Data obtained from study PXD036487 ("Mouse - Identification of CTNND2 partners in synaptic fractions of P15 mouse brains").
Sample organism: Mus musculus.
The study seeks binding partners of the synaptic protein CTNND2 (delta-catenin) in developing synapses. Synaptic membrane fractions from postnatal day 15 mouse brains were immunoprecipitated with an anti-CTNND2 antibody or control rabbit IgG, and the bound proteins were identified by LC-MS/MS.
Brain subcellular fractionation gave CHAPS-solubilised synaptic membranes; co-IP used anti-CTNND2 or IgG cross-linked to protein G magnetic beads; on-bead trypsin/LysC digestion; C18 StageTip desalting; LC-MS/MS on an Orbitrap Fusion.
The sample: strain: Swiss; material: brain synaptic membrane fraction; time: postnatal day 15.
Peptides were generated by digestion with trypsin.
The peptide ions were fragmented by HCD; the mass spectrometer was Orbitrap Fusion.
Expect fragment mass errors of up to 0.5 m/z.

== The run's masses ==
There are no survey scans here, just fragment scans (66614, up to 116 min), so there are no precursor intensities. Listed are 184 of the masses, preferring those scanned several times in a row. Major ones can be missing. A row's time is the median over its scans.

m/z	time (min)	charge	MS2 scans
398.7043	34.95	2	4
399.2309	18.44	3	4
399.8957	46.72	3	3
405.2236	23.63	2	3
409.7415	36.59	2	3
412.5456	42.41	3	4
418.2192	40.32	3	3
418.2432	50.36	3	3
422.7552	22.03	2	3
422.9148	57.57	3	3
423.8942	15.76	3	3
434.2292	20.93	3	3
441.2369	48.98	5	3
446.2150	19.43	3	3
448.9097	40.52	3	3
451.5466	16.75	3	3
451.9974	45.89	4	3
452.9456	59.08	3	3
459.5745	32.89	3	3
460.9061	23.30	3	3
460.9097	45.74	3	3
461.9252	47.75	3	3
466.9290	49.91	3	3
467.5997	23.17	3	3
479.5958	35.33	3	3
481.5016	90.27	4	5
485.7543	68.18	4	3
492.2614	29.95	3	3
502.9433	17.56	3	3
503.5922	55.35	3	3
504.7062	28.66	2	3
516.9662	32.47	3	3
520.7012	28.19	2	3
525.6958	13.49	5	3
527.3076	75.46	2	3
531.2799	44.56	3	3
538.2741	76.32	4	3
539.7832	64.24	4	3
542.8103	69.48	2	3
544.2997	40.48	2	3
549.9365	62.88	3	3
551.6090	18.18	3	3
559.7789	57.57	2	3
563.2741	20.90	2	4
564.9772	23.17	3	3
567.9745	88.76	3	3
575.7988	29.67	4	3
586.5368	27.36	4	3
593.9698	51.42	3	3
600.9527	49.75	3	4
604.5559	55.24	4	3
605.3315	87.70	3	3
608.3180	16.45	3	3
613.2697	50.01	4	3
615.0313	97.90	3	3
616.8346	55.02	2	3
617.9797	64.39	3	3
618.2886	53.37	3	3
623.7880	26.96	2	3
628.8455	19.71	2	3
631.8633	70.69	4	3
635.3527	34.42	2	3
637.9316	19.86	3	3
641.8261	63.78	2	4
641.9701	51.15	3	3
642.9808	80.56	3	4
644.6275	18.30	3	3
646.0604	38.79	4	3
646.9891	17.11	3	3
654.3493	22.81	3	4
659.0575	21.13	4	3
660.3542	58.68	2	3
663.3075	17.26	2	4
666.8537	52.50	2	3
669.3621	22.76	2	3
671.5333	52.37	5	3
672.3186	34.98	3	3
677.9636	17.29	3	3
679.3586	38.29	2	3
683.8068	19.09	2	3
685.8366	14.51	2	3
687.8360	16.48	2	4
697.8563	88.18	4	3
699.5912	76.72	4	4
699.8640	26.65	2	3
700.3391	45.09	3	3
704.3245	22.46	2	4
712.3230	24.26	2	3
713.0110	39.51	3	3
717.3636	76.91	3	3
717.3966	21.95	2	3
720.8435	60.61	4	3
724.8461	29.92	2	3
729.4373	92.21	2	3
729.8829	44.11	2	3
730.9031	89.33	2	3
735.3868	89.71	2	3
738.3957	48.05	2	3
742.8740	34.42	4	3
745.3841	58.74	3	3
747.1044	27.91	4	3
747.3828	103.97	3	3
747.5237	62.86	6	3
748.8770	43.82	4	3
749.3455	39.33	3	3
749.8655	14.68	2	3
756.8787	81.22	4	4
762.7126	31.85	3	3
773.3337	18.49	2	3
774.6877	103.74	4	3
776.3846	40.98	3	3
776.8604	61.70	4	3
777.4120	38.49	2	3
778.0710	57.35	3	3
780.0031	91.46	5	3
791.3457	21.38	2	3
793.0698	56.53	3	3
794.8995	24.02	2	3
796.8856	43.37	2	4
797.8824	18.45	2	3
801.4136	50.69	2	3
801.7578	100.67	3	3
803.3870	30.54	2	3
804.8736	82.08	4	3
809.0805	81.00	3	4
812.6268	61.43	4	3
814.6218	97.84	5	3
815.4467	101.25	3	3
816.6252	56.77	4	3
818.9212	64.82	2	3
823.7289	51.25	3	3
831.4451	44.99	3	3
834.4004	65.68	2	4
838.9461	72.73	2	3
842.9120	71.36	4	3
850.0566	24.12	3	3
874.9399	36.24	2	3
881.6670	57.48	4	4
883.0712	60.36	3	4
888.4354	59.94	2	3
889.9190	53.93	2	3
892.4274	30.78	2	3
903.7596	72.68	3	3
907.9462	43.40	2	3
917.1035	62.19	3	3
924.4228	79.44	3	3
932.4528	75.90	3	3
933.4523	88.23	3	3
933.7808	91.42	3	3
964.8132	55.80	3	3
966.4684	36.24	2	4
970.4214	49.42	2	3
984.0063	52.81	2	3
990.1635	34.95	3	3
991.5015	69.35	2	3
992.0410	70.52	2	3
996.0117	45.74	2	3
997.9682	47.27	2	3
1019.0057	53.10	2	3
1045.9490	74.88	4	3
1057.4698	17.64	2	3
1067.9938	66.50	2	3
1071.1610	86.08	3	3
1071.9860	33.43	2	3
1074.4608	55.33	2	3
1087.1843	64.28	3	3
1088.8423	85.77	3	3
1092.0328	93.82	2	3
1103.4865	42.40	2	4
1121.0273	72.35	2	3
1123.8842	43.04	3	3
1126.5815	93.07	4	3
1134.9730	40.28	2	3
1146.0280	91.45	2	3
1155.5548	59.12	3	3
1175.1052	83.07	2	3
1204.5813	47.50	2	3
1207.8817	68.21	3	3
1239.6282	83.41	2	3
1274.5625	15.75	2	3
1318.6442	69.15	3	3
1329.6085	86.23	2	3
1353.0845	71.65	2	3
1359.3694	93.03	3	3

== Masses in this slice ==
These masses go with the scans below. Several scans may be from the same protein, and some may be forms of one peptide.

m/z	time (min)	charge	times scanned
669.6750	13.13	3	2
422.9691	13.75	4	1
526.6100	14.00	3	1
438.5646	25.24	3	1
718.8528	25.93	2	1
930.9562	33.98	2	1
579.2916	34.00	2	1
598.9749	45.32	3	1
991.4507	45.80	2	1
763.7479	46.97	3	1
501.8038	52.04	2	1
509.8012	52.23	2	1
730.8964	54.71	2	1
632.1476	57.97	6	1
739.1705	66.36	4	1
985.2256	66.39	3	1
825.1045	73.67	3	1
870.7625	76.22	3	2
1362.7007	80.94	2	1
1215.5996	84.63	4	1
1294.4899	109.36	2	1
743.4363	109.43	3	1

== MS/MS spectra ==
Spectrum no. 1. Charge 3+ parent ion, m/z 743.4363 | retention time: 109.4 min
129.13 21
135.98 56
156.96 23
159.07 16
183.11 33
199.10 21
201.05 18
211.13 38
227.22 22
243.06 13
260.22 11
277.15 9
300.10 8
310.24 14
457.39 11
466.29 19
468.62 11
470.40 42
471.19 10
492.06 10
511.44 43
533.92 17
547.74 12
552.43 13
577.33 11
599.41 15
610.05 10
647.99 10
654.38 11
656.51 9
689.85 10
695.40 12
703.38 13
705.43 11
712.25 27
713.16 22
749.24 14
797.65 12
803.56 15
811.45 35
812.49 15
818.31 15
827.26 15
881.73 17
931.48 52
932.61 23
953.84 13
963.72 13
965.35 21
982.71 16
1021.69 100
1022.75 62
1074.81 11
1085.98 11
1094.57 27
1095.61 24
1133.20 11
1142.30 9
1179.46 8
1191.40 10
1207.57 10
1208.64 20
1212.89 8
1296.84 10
Explained peaks: 260.22 = y2 +IK | 470.40 = y4 +PL | 599.41 = y5 +E | 811.45 = y7 +VI | 1021.69 = y9 +PL | 511.44 = y9^2 | 227.22 = b2 +IL | 803.56 = b7 | 931.48 = b8 +Q | 466.29 = b8^2 | 1094.57 = b9 +Y | 547.74 = b9^2 | 1207.57 = b10 +L | 129.13 = y1-H2O | 695.40 = y6-NH3 | 199.10 = a2 | 135.98 = Y immonium | 812.49 = y7 M+1 | 932.61 = b8 M+1 | 1022.75 = y9 M+1 | 1095.61 = b9 M+1
Rank 1: ILGKDFEQYLPLVIEPLIK (firm)
Source protein: Ran-binding protein 6 (Ranbp6, Q8BIV3)

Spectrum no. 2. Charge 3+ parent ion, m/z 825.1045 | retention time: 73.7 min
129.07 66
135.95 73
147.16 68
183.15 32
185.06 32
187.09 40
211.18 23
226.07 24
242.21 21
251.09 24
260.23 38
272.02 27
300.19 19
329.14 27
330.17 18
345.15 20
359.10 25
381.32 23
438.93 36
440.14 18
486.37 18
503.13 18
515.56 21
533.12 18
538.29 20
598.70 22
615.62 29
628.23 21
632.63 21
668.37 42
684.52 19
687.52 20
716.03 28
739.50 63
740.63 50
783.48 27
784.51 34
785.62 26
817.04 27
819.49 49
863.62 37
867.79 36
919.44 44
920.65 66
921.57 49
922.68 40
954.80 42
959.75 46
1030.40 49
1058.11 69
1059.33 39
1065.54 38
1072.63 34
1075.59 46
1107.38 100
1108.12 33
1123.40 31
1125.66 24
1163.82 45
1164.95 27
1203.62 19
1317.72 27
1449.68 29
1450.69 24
Explained peaks: 147.16 = y1 +K | 260.23 = y2 +L | 739.50 = y7 | 438.93 = y8^2 +H | 783.48 = b7 | 1075.59 = b9 +EY | 1203.62 = b10 +Q | 1449.68 = b12 +MD | 867.79 = b14^2 +FH | 959.75 = b16^2 +PS | 1107.38 = b19^2 +PVV | 1163.82 = b20^2 +L | 1317.72 = b11-NH3 | 129.07 = a1 or y1-H2O | 242.21 = a2 or y2-H2O | 538.29 = b9^2 or y5-NH3 | 135.95 = Y immonium | 1450.69 = b12 M+1
Rank 1: RLSVLVDEYQMDFHPSPVVLK via the M+1 peak (firm)
Source protein: Mitofusin-2 (Mfn2, Q80U63)

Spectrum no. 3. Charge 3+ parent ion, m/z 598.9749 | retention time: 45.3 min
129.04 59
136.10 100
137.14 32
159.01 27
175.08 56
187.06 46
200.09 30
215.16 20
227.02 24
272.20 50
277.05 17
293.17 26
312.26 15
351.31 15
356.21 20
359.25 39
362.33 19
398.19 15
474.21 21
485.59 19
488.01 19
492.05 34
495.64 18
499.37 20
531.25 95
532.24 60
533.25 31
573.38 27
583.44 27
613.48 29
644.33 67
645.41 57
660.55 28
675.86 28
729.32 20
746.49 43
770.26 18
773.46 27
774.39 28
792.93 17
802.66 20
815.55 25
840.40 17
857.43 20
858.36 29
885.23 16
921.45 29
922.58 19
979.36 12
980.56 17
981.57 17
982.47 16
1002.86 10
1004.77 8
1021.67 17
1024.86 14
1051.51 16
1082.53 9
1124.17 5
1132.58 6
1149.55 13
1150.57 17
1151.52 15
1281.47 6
Explained peaks: 175.08 = y1 +R | 359.25 = y3 +LA | 474.21 = y4 +D | 531.25 = y5 +G | 644.33 = y6 +L | 773.46 = y7 +E | 200.09 = b2 +AK | 398.19 = b4 +VV | 293.17 = b6^2 +EG | 770.26 = b8 +EG | 857.43 = b9 +S | 1149.55 = b11 +YE | 660.55 = b13^2 +LG | 774.39 = b15^2 +DL | 840.40 = b9-NH3 | 1132.58 = b11-NH3 | 136.10 = Y immonium
Rank 1: AKVVEGEGSYELGDLAR via the M+2 peak (firm)
Source protein: Phospholipid phosphatase-related protein type 3 (Plppr3, Q7TPB0)

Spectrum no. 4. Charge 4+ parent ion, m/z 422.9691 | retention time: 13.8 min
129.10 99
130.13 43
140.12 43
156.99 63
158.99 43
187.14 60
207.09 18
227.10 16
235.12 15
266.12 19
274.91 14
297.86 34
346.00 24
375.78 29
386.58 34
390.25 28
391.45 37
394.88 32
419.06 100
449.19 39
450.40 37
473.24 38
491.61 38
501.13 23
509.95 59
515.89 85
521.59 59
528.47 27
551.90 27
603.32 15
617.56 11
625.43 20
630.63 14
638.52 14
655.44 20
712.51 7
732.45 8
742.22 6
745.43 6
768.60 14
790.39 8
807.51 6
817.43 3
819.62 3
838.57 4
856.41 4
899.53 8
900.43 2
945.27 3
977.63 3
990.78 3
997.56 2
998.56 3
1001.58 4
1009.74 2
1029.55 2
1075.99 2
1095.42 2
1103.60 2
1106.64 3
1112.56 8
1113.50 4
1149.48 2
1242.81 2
Explained peaks: 274.91 = y2 +QK | 655.44 = y5 +DHQ | 768.60 = y6 +I | 899.53 = y7 +M | 998.56 = y8 +V | 1112.56 = y9 +N | 625.43 = y10^2 +H | 790.39 = b7 | 1149.48 = b10 +MID | 129.10 = y1-H2O | 187.14 = a2 | 346.00 = b6^2 or b9^3 | 900.43 = y7 M+1 | 1113.50 = y9 M+1
Rank 1: DVKPHNVMIDHQQK (good)
Source protein: Casein kinase II subunit alpha' (Csnk2a2, O54833)

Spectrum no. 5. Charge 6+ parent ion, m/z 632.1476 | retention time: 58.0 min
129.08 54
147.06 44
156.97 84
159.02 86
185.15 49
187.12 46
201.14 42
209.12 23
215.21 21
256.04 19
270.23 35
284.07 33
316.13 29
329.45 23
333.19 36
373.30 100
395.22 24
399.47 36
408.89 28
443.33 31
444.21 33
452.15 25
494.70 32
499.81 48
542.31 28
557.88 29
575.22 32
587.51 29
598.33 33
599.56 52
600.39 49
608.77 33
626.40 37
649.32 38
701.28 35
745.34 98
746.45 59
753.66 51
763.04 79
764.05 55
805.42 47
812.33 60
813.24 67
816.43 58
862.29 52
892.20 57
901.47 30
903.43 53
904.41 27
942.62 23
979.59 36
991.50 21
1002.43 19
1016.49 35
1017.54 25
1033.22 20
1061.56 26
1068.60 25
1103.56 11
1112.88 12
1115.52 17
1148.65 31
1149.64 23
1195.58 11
Explained peaks: 147.06 = y1 +K | 333.19 = y2 +W | 1061.56 = y9 | 1148.65 = y10 +S | 1033.22 = y18^2 | 1068.60 = y19^2 +A | 991.50 = y27^3 | 185.15 = b2 +SP | 816.43 = b8 | 408.89 = b8^2 | 903.43 = b9 +S | 452.15 = b9^2 | 1016.49 = b10 +I | 1115.52 = b11 +V | 608.77 = b12^2 +T | 862.29 = b17^2 | 979.59 = b19^2 +PH | 1195.58 = b23^2 | 373.30 = b7^2 or y5^2 | 745.34 = b7 or y5 | 159.02 = W immonium | 904.41 = b9 M+1 | 1017.54 = b10 M+1 | 1149.64 = y10 M+1
Rank 1: SPSDRDSASIVTIDAHAPHHPVVHLSAGSTPWEWK (firm)
Source protein: Phospholipid phosphatase-related protein type 3 (Plppr3, Q7TPB0)

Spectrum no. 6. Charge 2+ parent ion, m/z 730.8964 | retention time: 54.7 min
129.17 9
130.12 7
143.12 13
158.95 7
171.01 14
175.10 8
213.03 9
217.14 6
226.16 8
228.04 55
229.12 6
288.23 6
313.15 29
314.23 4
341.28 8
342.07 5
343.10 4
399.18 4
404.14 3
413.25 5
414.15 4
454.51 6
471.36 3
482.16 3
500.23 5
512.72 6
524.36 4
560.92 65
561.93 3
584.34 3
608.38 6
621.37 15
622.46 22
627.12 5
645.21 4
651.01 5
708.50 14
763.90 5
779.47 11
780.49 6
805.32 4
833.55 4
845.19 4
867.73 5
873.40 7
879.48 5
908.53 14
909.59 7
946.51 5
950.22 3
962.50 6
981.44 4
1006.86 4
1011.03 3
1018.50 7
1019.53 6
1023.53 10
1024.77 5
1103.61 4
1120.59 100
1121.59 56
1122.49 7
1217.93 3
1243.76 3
Explained peaks: 175.10 = y1 +R | 288.23 = y2 +L | 524.36 = y4 +VH | 621.37 = y5 +P | 708.50 = y6 +S | 779.47 = y7 +A | 908.53 = y8 +E | 1023.53 = y9 +D | 1120.59 = y10 +P | 560.92 = y10^2 | 171.01 = b2 +GL | 228.04 = b3 +G | 341.28 = b4 +L | 1103.61 = y10-NH3 | 1018.50 = b11-H2O | 143.12 = a2 | 313.15 = a4 | 780.49 = y7 M+1 | 909.59 = y8 M+1 | 1121.59 = y10 M+1
Rank 1: GLGLPDEASPVHLR (firm)
Source protein: Phospholipid phosphatase-related protein type 3 (Plppr3, Q7TPB0)

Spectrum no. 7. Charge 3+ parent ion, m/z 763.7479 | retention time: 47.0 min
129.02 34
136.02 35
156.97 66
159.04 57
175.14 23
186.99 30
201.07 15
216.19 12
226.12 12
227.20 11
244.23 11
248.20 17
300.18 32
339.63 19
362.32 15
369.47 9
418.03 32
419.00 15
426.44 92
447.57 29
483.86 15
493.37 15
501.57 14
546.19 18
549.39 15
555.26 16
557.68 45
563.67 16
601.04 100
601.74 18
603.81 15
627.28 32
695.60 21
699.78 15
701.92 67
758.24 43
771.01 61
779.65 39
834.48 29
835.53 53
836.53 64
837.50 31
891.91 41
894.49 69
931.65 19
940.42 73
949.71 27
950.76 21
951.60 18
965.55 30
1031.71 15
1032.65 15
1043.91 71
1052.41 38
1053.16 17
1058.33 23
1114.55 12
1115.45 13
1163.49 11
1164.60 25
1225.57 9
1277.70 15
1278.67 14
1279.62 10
Explained peaks: 175.14 = y1 +R | 695.60 = y6 | 426.44 = y8^2 +GV | 779.65 = y15^2 | 557.68 = y16^3 +L | 601.04 = y17^3 +E | 1052.41 = y20^2 +STD | 701.92 = y20^3 | 186.99 = b2 +SV | 1058.33 = b21^2 | 156.97 = y1-H2O | 834.48 = y8-NH3 | 965.55 = b10-H2O | 159.04 = a2
Rank 1: SVSTDELGPPGRLEGVPRPVAR (good)
Source protein: Phospholipid phosphatase-related protein type 3 (Plppr3, Q7TPB0)

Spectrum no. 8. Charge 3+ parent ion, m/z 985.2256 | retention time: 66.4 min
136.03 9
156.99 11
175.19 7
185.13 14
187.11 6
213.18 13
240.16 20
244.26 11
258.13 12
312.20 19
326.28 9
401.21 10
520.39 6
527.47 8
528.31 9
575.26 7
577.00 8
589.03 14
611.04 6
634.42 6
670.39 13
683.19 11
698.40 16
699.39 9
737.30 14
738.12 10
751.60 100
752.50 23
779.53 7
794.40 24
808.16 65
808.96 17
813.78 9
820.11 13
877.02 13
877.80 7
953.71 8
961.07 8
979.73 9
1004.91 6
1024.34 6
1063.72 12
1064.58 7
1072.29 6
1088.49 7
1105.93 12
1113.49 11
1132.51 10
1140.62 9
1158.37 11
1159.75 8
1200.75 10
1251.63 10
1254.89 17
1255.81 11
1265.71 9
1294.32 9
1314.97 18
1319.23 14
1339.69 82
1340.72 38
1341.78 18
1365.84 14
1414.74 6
Explained peaks: 244.26 = y2 +PK | 1113.49 = y12 | 1339.69 = y14 +PE | 670.39 = y14^2 | 1314.97 = y26^2 | 877.02 = y26^3 | 213.18 = b2 +VI | 326.28 = b3 +L | 520.39 = b5 +PP | 528.31 = b10^2 | 577.00 = b11^2 +P | 1265.71 = b12 +L | 683.19 = b13^2 +V | 751.60 = b14^2 +H | 808.16 = b15^2 +I | 1063.72 = b20^2 | 185.13 = a2 | 1340.72 = y14 M+1
Rank 1: VILPPRPGPQPLVHIPEEGVQAGAGLSPK (good)
Source protein: Phospholipid phosphatase-related protein type 3 (Plppr3, Q7TPB0)

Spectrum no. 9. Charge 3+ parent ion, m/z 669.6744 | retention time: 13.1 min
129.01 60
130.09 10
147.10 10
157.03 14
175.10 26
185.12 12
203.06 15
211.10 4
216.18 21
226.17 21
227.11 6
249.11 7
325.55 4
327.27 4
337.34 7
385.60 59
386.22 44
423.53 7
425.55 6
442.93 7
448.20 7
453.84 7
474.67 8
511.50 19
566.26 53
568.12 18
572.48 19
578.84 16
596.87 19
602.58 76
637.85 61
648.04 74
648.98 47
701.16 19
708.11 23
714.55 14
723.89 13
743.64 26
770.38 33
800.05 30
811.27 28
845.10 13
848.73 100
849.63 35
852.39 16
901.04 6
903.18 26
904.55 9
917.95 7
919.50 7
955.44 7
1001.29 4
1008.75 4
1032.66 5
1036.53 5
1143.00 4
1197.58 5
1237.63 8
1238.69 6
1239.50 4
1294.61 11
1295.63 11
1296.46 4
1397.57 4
Explained peaks: 175.10 = y1 +R | 448.20 = y4 +SGE | 337.34 = y6^2 +PK | 770.38 = y7 +P | 385.60 = y7^2 | 1197.58 = y12 | 1294.61 = y13 +P | 648.04 = y13^2 | 811.27 = y16^2 +PKT | 903.18 = y18^2 +PS | 602.58 = y18^3 | 203.06 = b2 +TT | 1237.63 = b13 | 852.39 = b18^2 | 157.03 = y1-H2O | 185.12 = b2-H2O | 1238.69 = b13 M+1 | 1295.63 = y13 M+1
Rank 1: TTPSPKTPPGSGEPPKSGER (firm)
Source protein: Microtubule-associated protein tau (Mapt, P10637)

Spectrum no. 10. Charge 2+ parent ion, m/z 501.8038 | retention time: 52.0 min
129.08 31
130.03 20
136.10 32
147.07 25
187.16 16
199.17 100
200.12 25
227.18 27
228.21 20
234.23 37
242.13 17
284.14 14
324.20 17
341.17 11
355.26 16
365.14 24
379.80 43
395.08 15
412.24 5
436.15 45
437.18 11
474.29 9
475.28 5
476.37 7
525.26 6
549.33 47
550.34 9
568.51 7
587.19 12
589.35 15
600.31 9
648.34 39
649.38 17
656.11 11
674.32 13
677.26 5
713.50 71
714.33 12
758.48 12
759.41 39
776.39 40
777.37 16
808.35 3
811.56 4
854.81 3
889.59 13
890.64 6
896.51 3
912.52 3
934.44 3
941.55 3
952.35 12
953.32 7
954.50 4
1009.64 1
Explained peaks: 147.07 = y1 +K | 234.23 = y2 +S | 365.14 = y3 +M | 436.15 = y4 +A | 549.33 = y5 +I | 648.34 = y6 +V | 776.39 = y7 +Q | 889.59 = y8 +L | 227.18 = b2 +LL | 355.26 = b3 +Q | 129.08 = y1-H2O | 758.48 = y7-H2O | 759.41 = y7-NH3 | 379.80 = y7-H2O^2 | 199.17 = a2 | 437.18 = y4 M+1 | 649.38 = y6 M+1 | 777.37 = y7 M+1 | 890.64 = y8 M+1
Rank 1: LLQVIAMSK (firm)
Source protein: Phospholipid phosphatase-related protein type 3 (Plppr3, Q7TPB0)

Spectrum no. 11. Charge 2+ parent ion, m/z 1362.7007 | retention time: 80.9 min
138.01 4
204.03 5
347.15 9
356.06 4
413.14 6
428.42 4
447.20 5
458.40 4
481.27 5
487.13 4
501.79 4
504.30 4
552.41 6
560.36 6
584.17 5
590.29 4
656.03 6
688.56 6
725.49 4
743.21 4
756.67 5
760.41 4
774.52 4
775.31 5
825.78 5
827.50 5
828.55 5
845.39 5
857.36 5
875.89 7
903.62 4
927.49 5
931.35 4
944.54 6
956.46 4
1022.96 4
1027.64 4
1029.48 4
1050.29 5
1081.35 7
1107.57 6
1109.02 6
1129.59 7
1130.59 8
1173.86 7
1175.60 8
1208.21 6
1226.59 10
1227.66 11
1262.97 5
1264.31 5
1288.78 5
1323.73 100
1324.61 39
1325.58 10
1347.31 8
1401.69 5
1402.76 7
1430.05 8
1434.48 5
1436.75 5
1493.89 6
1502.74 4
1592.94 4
Explained peaks: 447.20 = y5 | 560.36 = y6 +L | 688.56 = y8 +GA | 1129.59 = y13 | 1226.59 = y14 +P | 1323.73 = y15 +P | 1436.75 = y16 +L | 1493.89 = y17 +G | 1175.60 = y26^2 | 760.41 = b8 | 944.54 = b10 +LA | 1288.78 = b14 | 1401.69 = b15 +L | 428.42 = b5-H2O | 927.49 = b10-NH3 | 1027.64 = b11-H2O | 347.15 = a4 | 1324.61 = y15 M+1
Rank 1: FGAVATVNLATGEGLPPPGASEGALGAGSR (good)
Source protein: Phospholipid phosphatase-related protein type 3 (Plppr3, Q7TPB0)

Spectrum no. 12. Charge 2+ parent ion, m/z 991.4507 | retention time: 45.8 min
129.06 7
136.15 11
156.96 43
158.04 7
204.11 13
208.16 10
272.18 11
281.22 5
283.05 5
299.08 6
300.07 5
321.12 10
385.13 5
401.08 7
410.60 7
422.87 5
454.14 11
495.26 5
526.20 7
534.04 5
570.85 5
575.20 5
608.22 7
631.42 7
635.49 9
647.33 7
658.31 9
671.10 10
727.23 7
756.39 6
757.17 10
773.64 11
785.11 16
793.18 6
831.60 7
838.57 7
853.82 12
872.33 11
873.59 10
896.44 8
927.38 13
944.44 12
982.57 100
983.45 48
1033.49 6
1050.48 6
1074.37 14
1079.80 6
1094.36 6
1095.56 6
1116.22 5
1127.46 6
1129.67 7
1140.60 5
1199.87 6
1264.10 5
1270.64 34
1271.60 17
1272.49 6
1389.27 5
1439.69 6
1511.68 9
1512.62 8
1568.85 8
Explained peaks: 272.18 = y2 +PR | 401.08 = y3 +E | 658.31 = y5 +QE | 773.64 = y6 +D | 872.33 = y7 +V | 1074.37 = y9 +SD | 1270.64 = y11 +PV | 1511.68 = y14 +PGS | 1568.85 = y15 +G | 785.11 = y15^2 | 927.38 = y18^2 +PGM | 283.05 = b3 +QPG | 156.96 = y1-H2O | 208.16 = b2-H2O | 454.14 = b5-NH3 | 608.22 = b7-NH3 | 982.57 = p-H2O^2 | 1271.60 = y11 M+1 | 1512.62 = y14 M+1
Rank 1: QPGMGPGSPVSDVDQEEPR (firm)
Source protein: Phospholipid phosphatase-related protein type 3 (Plppr3, Q7TPB0)

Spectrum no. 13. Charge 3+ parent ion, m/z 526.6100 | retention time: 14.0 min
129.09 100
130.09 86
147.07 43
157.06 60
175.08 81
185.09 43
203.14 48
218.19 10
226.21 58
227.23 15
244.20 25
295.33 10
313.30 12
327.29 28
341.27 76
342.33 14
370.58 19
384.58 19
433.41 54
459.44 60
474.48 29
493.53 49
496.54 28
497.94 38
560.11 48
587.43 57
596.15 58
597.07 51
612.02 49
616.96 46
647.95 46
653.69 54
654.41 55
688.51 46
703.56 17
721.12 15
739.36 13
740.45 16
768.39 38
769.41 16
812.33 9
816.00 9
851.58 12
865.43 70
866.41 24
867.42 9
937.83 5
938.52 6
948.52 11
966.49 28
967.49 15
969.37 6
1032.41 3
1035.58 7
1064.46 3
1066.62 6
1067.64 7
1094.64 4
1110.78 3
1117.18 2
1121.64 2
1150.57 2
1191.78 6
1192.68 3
Compared with scan 9, the neutral mass is about 429.19 Da lighter. Shared peaks include scan 9's b2. Shifted by that mass, divided by the ion's charge: that scan's y7 to 341.27 (y3 here), y12 to 768.39 (y8 here), y13 to 865.43 (y9 here), y13^2 to 433.41 (y9^2 here), y18^2 to 688.51 (y14^2 here).
Explained peaks: 147.07 = y1 +K | 244.20 = y2 +P | 341.27 = y3 +P | 768.39 = y8 | 384.58 = y8^2 | 865.43 = y9 +P | 433.41 = y9^2 | 966.49 = y10 +T | 1094.64 = y11 +K | 1191.78 = y12 +P | 596.15 = y12^2 | 688.51 = y14^2 +PS | 459.44 = y14^3 | 739.36 = y15^2 +T | 203.14 = b2 +TT | 129.09 = y1-H2O | 226.21 = y2-H2O | 185.09 = b2-H2O | 175.08 = a2 | 769.41 = y8 M+1 | 866.41 = y9 M+1 | 967.49 = y10 M+1 | 1192.68 = y12 M+1
Rank 1: TTPSPKTPPGSGEPPK (firm)
Source protein: Microtubule-associated protein tau (Mapt, P10637)

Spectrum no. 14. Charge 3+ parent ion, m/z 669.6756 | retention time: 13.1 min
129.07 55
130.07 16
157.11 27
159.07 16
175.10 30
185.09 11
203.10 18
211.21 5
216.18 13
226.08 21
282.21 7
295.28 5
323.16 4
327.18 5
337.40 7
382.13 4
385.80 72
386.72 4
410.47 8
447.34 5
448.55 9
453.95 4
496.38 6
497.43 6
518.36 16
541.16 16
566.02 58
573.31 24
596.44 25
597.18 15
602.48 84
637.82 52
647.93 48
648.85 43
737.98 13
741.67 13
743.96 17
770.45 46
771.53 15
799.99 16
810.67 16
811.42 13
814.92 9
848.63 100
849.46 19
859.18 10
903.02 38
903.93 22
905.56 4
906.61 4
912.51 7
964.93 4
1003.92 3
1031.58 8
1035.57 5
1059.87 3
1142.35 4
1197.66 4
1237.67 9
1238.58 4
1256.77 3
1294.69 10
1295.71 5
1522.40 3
Same precursor as scan 9 and at about the same time. Shared peaks include that scan's y6^2, y7, y7^2, y12, y13, y13^2, y18^2 and y18^3.
Explained peaks: 175.10 = y1 +R | 337.40 = y6^2 | 770.45 = y7 +P | 385.80 = y7^2 | 1197.66 = y12 | 1294.69 = y13 +P | 647.93 = y13^2 | 541.16 = y16^3 +PKT | 903.02 = y18^2 +PS | 602.48 = y18^3 | 203.10 = b2 +TT | 1237.67 = b13 | 157.11 = y1-H2O | 185.09 = b2-H2O | 282.21 = b3-H2O | 814.92 = b17-H2O^2 | 810.67 = b8 or y16^2 | 771.53 = y7 M+1 | 1238.58 = b13 M+1 | 1295.71 = y13 M+1
Rank 1: TTPSPKTPPGSGEPPKSGER (firm)
Source protein: Microtubule-associated protein tau (Mapt, P10637)

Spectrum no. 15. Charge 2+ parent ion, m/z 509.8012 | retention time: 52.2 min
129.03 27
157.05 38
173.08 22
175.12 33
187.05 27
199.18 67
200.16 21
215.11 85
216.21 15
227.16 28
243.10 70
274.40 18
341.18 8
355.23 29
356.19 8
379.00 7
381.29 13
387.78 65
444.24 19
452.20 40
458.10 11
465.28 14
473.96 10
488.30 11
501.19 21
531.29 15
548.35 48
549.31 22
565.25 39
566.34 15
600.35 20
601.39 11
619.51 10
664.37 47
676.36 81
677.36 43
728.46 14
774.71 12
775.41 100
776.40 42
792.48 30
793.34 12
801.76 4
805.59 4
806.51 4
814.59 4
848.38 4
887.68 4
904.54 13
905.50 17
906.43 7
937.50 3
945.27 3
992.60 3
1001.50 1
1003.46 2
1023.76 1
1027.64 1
Against scan 10, the neutral mass is about 15.99 Da heavier. The peaks in common include scan 10's b2 and b3. Shifted by that mass: scan 10's y3 to 381.29, y4 to 452.20, y5 to 565.25, y6 to 664.37, y7 to 792.48.
Explained peaks: 381.29 = y3 +M[Oxidation]SK | 452.20 = y4 +A | 565.25 = y5 +I | 664.37 = y6 +V | 792.48 = y7 +Q | 905.50 = y8 +L | 227.16 = b2 +LL | 355.23 = b3 +Q | 129.03 = y1-H2O | 775.41 = y7-NH3 | 444.24 = y8-H2O^2 | 199.18 = a2 | 356.19 = b3 M+1 | 566.34 = y5 M+1 | 776.40 = y7-NH3 M+1 | 793.34 = y7 M+1 | 906.43 = y8 M+1
Rank 1: LLQVIAM[Oxidation]SK (firm)
Source protein: Phospholipid phosphatase-related protein type 3 (Plppr3, Q7TPB0)

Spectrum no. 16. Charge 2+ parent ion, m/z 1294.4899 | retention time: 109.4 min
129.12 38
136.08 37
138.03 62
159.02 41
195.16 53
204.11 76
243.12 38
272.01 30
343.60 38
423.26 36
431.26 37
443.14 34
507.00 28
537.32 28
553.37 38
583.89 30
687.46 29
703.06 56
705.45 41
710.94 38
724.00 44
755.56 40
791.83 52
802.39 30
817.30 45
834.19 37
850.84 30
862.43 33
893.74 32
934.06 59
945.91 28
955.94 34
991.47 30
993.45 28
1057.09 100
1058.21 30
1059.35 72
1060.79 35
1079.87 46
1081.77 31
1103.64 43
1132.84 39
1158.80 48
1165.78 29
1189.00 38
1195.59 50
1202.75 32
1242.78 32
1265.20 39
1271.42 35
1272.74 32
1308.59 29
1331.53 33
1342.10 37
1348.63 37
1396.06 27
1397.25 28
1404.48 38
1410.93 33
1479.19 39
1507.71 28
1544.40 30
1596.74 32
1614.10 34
Explained peaks: none
Rank 1: none found

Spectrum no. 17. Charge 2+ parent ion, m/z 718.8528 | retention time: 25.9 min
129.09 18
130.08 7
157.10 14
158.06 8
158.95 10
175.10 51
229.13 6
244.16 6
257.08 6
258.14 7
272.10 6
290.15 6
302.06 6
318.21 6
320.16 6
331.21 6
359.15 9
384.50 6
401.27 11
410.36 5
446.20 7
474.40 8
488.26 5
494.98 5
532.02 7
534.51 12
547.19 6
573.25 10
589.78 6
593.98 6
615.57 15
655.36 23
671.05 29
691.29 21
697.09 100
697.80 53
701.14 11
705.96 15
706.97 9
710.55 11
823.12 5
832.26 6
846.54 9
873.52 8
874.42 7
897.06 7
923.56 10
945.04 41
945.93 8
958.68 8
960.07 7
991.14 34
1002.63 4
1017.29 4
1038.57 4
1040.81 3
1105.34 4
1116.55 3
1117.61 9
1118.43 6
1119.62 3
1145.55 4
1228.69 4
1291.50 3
Explained peaks: none
Rank 1: no peptide assigned

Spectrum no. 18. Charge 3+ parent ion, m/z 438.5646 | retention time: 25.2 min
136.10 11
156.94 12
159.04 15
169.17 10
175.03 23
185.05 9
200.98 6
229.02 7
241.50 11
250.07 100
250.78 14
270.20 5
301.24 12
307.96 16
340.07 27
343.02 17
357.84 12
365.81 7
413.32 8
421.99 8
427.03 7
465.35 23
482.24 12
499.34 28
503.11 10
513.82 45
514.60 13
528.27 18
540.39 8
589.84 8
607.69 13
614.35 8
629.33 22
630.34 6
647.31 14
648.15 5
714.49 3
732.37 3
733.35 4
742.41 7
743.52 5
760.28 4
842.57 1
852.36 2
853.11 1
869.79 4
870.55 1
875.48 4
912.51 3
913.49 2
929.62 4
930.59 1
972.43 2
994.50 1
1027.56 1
Explained peaks: 175.03 = y1 +R | 499.34 = y4 +PAR | 250.07 = y4^2 | 614.35 = y5 +D | 307.96 = y5^2 | 842.57 = y7 +LD | 421.99 = y7^2 | 929.62 = y8 +S | 465.35 = y8^2 | 513.82 = y9^2 +P | 343.02 = y9^3 | 607.69 = y11^2 +ST | 912.51 = b9 | 482.24 = y4-NH3 | 169.17 = b2-H2O | 270.20 = b3-H2O | 159.04 = a2 | 913.49 = b9 M+1 | 930.59 = y8 M+1
Rank 1: VSTPSLDDPARR (firm)
Source protein: Phospholipid phosphatase-related protein type 3 (Plppr3, Q7TPB0)

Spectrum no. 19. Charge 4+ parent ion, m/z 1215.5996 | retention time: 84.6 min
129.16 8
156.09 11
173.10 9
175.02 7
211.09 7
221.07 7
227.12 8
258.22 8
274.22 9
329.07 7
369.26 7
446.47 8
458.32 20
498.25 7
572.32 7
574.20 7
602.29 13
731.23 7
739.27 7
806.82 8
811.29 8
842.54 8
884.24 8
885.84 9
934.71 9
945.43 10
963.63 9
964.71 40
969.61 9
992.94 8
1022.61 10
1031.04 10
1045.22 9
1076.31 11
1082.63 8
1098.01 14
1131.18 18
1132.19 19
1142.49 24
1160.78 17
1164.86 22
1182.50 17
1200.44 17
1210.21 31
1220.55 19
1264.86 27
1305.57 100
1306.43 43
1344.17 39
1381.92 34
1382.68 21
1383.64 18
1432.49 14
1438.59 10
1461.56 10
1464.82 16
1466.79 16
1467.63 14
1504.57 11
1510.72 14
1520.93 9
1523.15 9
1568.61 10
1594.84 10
Explained peaks: none
Rank 1: no peptide assigned

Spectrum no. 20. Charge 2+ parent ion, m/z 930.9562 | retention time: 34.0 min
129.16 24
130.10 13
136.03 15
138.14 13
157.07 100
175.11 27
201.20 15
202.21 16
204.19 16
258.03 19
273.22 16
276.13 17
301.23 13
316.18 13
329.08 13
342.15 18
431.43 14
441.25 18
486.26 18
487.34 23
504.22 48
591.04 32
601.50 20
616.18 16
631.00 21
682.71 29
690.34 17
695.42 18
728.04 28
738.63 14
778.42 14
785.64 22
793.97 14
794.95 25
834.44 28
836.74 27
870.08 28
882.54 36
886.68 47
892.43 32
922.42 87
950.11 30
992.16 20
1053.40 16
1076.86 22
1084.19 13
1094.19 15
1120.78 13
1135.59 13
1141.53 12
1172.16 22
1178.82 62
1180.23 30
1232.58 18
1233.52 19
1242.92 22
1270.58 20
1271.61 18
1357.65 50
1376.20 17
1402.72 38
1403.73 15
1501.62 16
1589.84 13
Explained peaks: 276.13 = y2 +EK | 504.22 = y4 +PM | 1232.58 = y10 | 1402.72 = y12 +GI | 1501.62 = y13 +V | 794.95 = y14^2 +S | 202.21 = b2 +NS | 273.22 = b3 +A | 1141.53 = b11 | 1270.58 = b12 +E | 1357.65 = b13 +S | 728.04 = b14^2 +P | 129.16 = y1-H2O | 258.03 = y2-H2O | 486.26 = y4-H2O | 342.15 = b4-H2O | 441.25 = b5-H2O | 922.42 = p-H2O^2 | 1271.61 = b12 M+1 | 1403.73 = y12 M+1
Rank 1: NSASVGIIQRDESPMEK (firm)
Source protein: Glycerol-3-phosphate acyltransferase 3 (Gpat3, Q8C0N2)

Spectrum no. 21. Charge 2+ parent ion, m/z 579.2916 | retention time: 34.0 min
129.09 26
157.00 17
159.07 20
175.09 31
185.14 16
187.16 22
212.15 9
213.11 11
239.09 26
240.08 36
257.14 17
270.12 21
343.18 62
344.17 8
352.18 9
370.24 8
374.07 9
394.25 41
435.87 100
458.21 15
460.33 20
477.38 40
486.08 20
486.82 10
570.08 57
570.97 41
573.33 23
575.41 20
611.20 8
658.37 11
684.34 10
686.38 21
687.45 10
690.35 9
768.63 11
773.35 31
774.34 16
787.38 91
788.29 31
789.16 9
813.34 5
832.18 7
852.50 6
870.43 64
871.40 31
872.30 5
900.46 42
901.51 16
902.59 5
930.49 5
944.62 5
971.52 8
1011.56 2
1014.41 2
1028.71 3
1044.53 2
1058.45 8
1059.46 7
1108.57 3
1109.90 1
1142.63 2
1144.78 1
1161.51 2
Relative to scan 18, the neutral mass is about 156.10 Da lighter. Recurring here: scan 18's y1. Shifted by that mass, divided by the ion's charge: that scan's y4 to 343.18 (y3 here), y5 to 458.21 (y4 here), y7 to 686.38 (y6 here), y8 to 773.35 (y7 here), y9^2 to 435.87 (y8^2 here).
Explained peaks: 175.09 = y1 +R | 343.18 = y3 +PA | 458.21 = y4 +D | 573.33 = y5 +D | 686.38 = y6 +L | 773.35 = y7 +S | 870.43 = y8 +P | 435.87 = y8^2 | 971.52 = y9 +T | 1058.45 = y10 +S | 187.16 = b2 +VS | 852.50 = y8-H2O | 270.12 = b3-H2O | 159.07 = a2 | 570.08 = p-H2O^2 | 687.45 = y6 M+1 | 774.34 = y7 M+1 | 871.40 = y8 M+1
Rank 1: VSTPSLDDPAR (firm)
Source protein: Phospholipid phosphatase-related protein type 3 (Plppr3, Q7TPB0)

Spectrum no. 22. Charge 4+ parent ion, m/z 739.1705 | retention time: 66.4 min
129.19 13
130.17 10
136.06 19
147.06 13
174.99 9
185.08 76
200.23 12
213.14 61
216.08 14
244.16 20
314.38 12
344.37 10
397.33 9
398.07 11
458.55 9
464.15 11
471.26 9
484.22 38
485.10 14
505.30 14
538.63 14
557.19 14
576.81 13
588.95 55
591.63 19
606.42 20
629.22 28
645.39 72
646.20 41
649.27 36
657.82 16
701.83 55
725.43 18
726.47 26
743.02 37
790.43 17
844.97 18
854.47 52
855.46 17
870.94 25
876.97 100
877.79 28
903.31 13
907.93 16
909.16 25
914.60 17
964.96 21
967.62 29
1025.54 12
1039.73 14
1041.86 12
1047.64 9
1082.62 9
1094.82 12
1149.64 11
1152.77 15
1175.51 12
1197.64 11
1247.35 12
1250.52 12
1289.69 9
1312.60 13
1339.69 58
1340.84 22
Same neutral mass as scan 8, at another charge and at about the same time. The peaks in common include that scan's b2, b11^2, y2, y14 and y26^3.
Explained peaks: 147.06 = y1 +K | 244.16 = y2 +P | 629.22 = y7 | 1339.69 = y14 | 844.97 = y17^2 +VHI | 876.97 = y26^3 | 914.60 = y27^3 +L | 213.14 = b2 +VI | 1152.77 = b11 | 576.81 = b11^2 | 1312.60 = b26^2 | 484.22 = y5-NH3 | 185.08 = a2 | 485.10 = y5-NH3 M+1 | 1340.84 = y14 M+1
Rank 1: VILPPRPGPQPLVHIPEEGVQAGAGLSPK (good)
Source protein: Phospholipid phosphatase-related protein type 3 (Plppr3, Q7TPB0)

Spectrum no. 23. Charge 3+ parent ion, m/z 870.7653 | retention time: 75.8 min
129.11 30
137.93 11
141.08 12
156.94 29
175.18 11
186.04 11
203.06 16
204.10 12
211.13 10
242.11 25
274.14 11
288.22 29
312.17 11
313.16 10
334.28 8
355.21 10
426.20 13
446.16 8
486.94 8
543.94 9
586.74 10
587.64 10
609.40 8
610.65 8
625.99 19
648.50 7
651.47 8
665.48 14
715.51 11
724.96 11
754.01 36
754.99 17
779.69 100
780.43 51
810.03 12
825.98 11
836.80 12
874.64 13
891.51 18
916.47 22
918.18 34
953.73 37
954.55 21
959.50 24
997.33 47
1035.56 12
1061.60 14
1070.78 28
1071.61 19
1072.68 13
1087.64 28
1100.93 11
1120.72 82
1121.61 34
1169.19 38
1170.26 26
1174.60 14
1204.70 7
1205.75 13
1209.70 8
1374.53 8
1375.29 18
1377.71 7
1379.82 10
Explained peaks: 175.18 = y1 +R | 665.48 = y5 | 891.51 = y7 +PE | 1087.64 = y9 +PV | 1174.60 = y10 +S | 1120.72 = y20^2 | 1169.19 = y21^2 +P | 1204.70 = y22^2 +A | 203.06 = b2 +SD | 274.14 = b3 +A | 648.50 = y5-NH3 | 1209.70 = b23-H2O^2
Rank 1: SDAPPTSSFFTGLKSPVPEQFQSR (good)
Source protein: SH3 domain-binding protein 4 (Sh3bp4, Q921I6)

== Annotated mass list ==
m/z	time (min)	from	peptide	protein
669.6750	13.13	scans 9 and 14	TTPSPKTPPGSGEPPKSGER	Mapt
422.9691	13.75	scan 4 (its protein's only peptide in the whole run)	DVKPHNVMIDHQQK	Csnk2a2 (rests on one peptide)
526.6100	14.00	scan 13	TTPSPKTPPGSGEPPK	Mapt
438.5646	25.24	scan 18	VSTPSLDDPARR	Plppr3
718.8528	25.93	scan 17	unassigned	-
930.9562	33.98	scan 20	NSASVGIIQRDESPMEK	Gpat3
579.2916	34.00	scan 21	VSTPSLDDPAR	Plppr3
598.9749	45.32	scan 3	AKVVEGEGSYELGDLAR via the M+2 peak	Plppr3
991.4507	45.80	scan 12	QPGMGPGSPVSDVDQEEPR	Plppr3
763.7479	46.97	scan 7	SVSTDELGPPGRLEGVPRPVAR	Plppr3
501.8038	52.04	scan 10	LLQVIAMSK	Plppr3
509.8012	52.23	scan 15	LLQVIAM[Oxidation]SK	Plppr3
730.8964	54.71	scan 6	GLGLPDEASPVHLR	Plppr3
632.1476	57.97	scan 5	SPSDRDSASIVTIDAHAPHHPVVHLSAGSTPWEWK	Plppr3
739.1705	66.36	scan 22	VILPPRPGPQPLVHIPEEGVQAGAGLSPK	Plppr3
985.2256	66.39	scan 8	VILPPRPGPQPLVHIPEEGVQAGAGLSPK	Plppr3
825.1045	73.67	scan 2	RLSVLVDEYQMDFHPSPVVLK via the M+1 peak	Mfn2
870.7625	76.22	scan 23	SDAPPTSSFFTGLKSPVPEQFQSR	Sh3bp4
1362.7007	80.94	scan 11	FGAVATVNLATGEGLPPPGASEGALGAGSR	Plppr3
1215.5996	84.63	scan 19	unassigned	-
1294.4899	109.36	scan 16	unassigned	-
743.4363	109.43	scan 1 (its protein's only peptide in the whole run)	ILGKDFEQYLPLVIEPLIK	Ranbp6 (rests on one peptide)

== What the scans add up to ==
- Scans 3, 5, 6, 7, 8, 10, 11, 12, 15, 18, 21 and 22: 10 peptides of Phospholipid phosphatase-related protein type 3 (Plppr3, Q7TPB0). These scans cover residues 318-339, 378-389, 418-431, 479-507, 543-551, 575-626 and 634-682 of its 716 residues.
- Scans 9, 13 and 14: 2 peptides of Microtubule-associated protein tau (Mapt, P10637). These scans cover residues 467-486 of its 733 residues.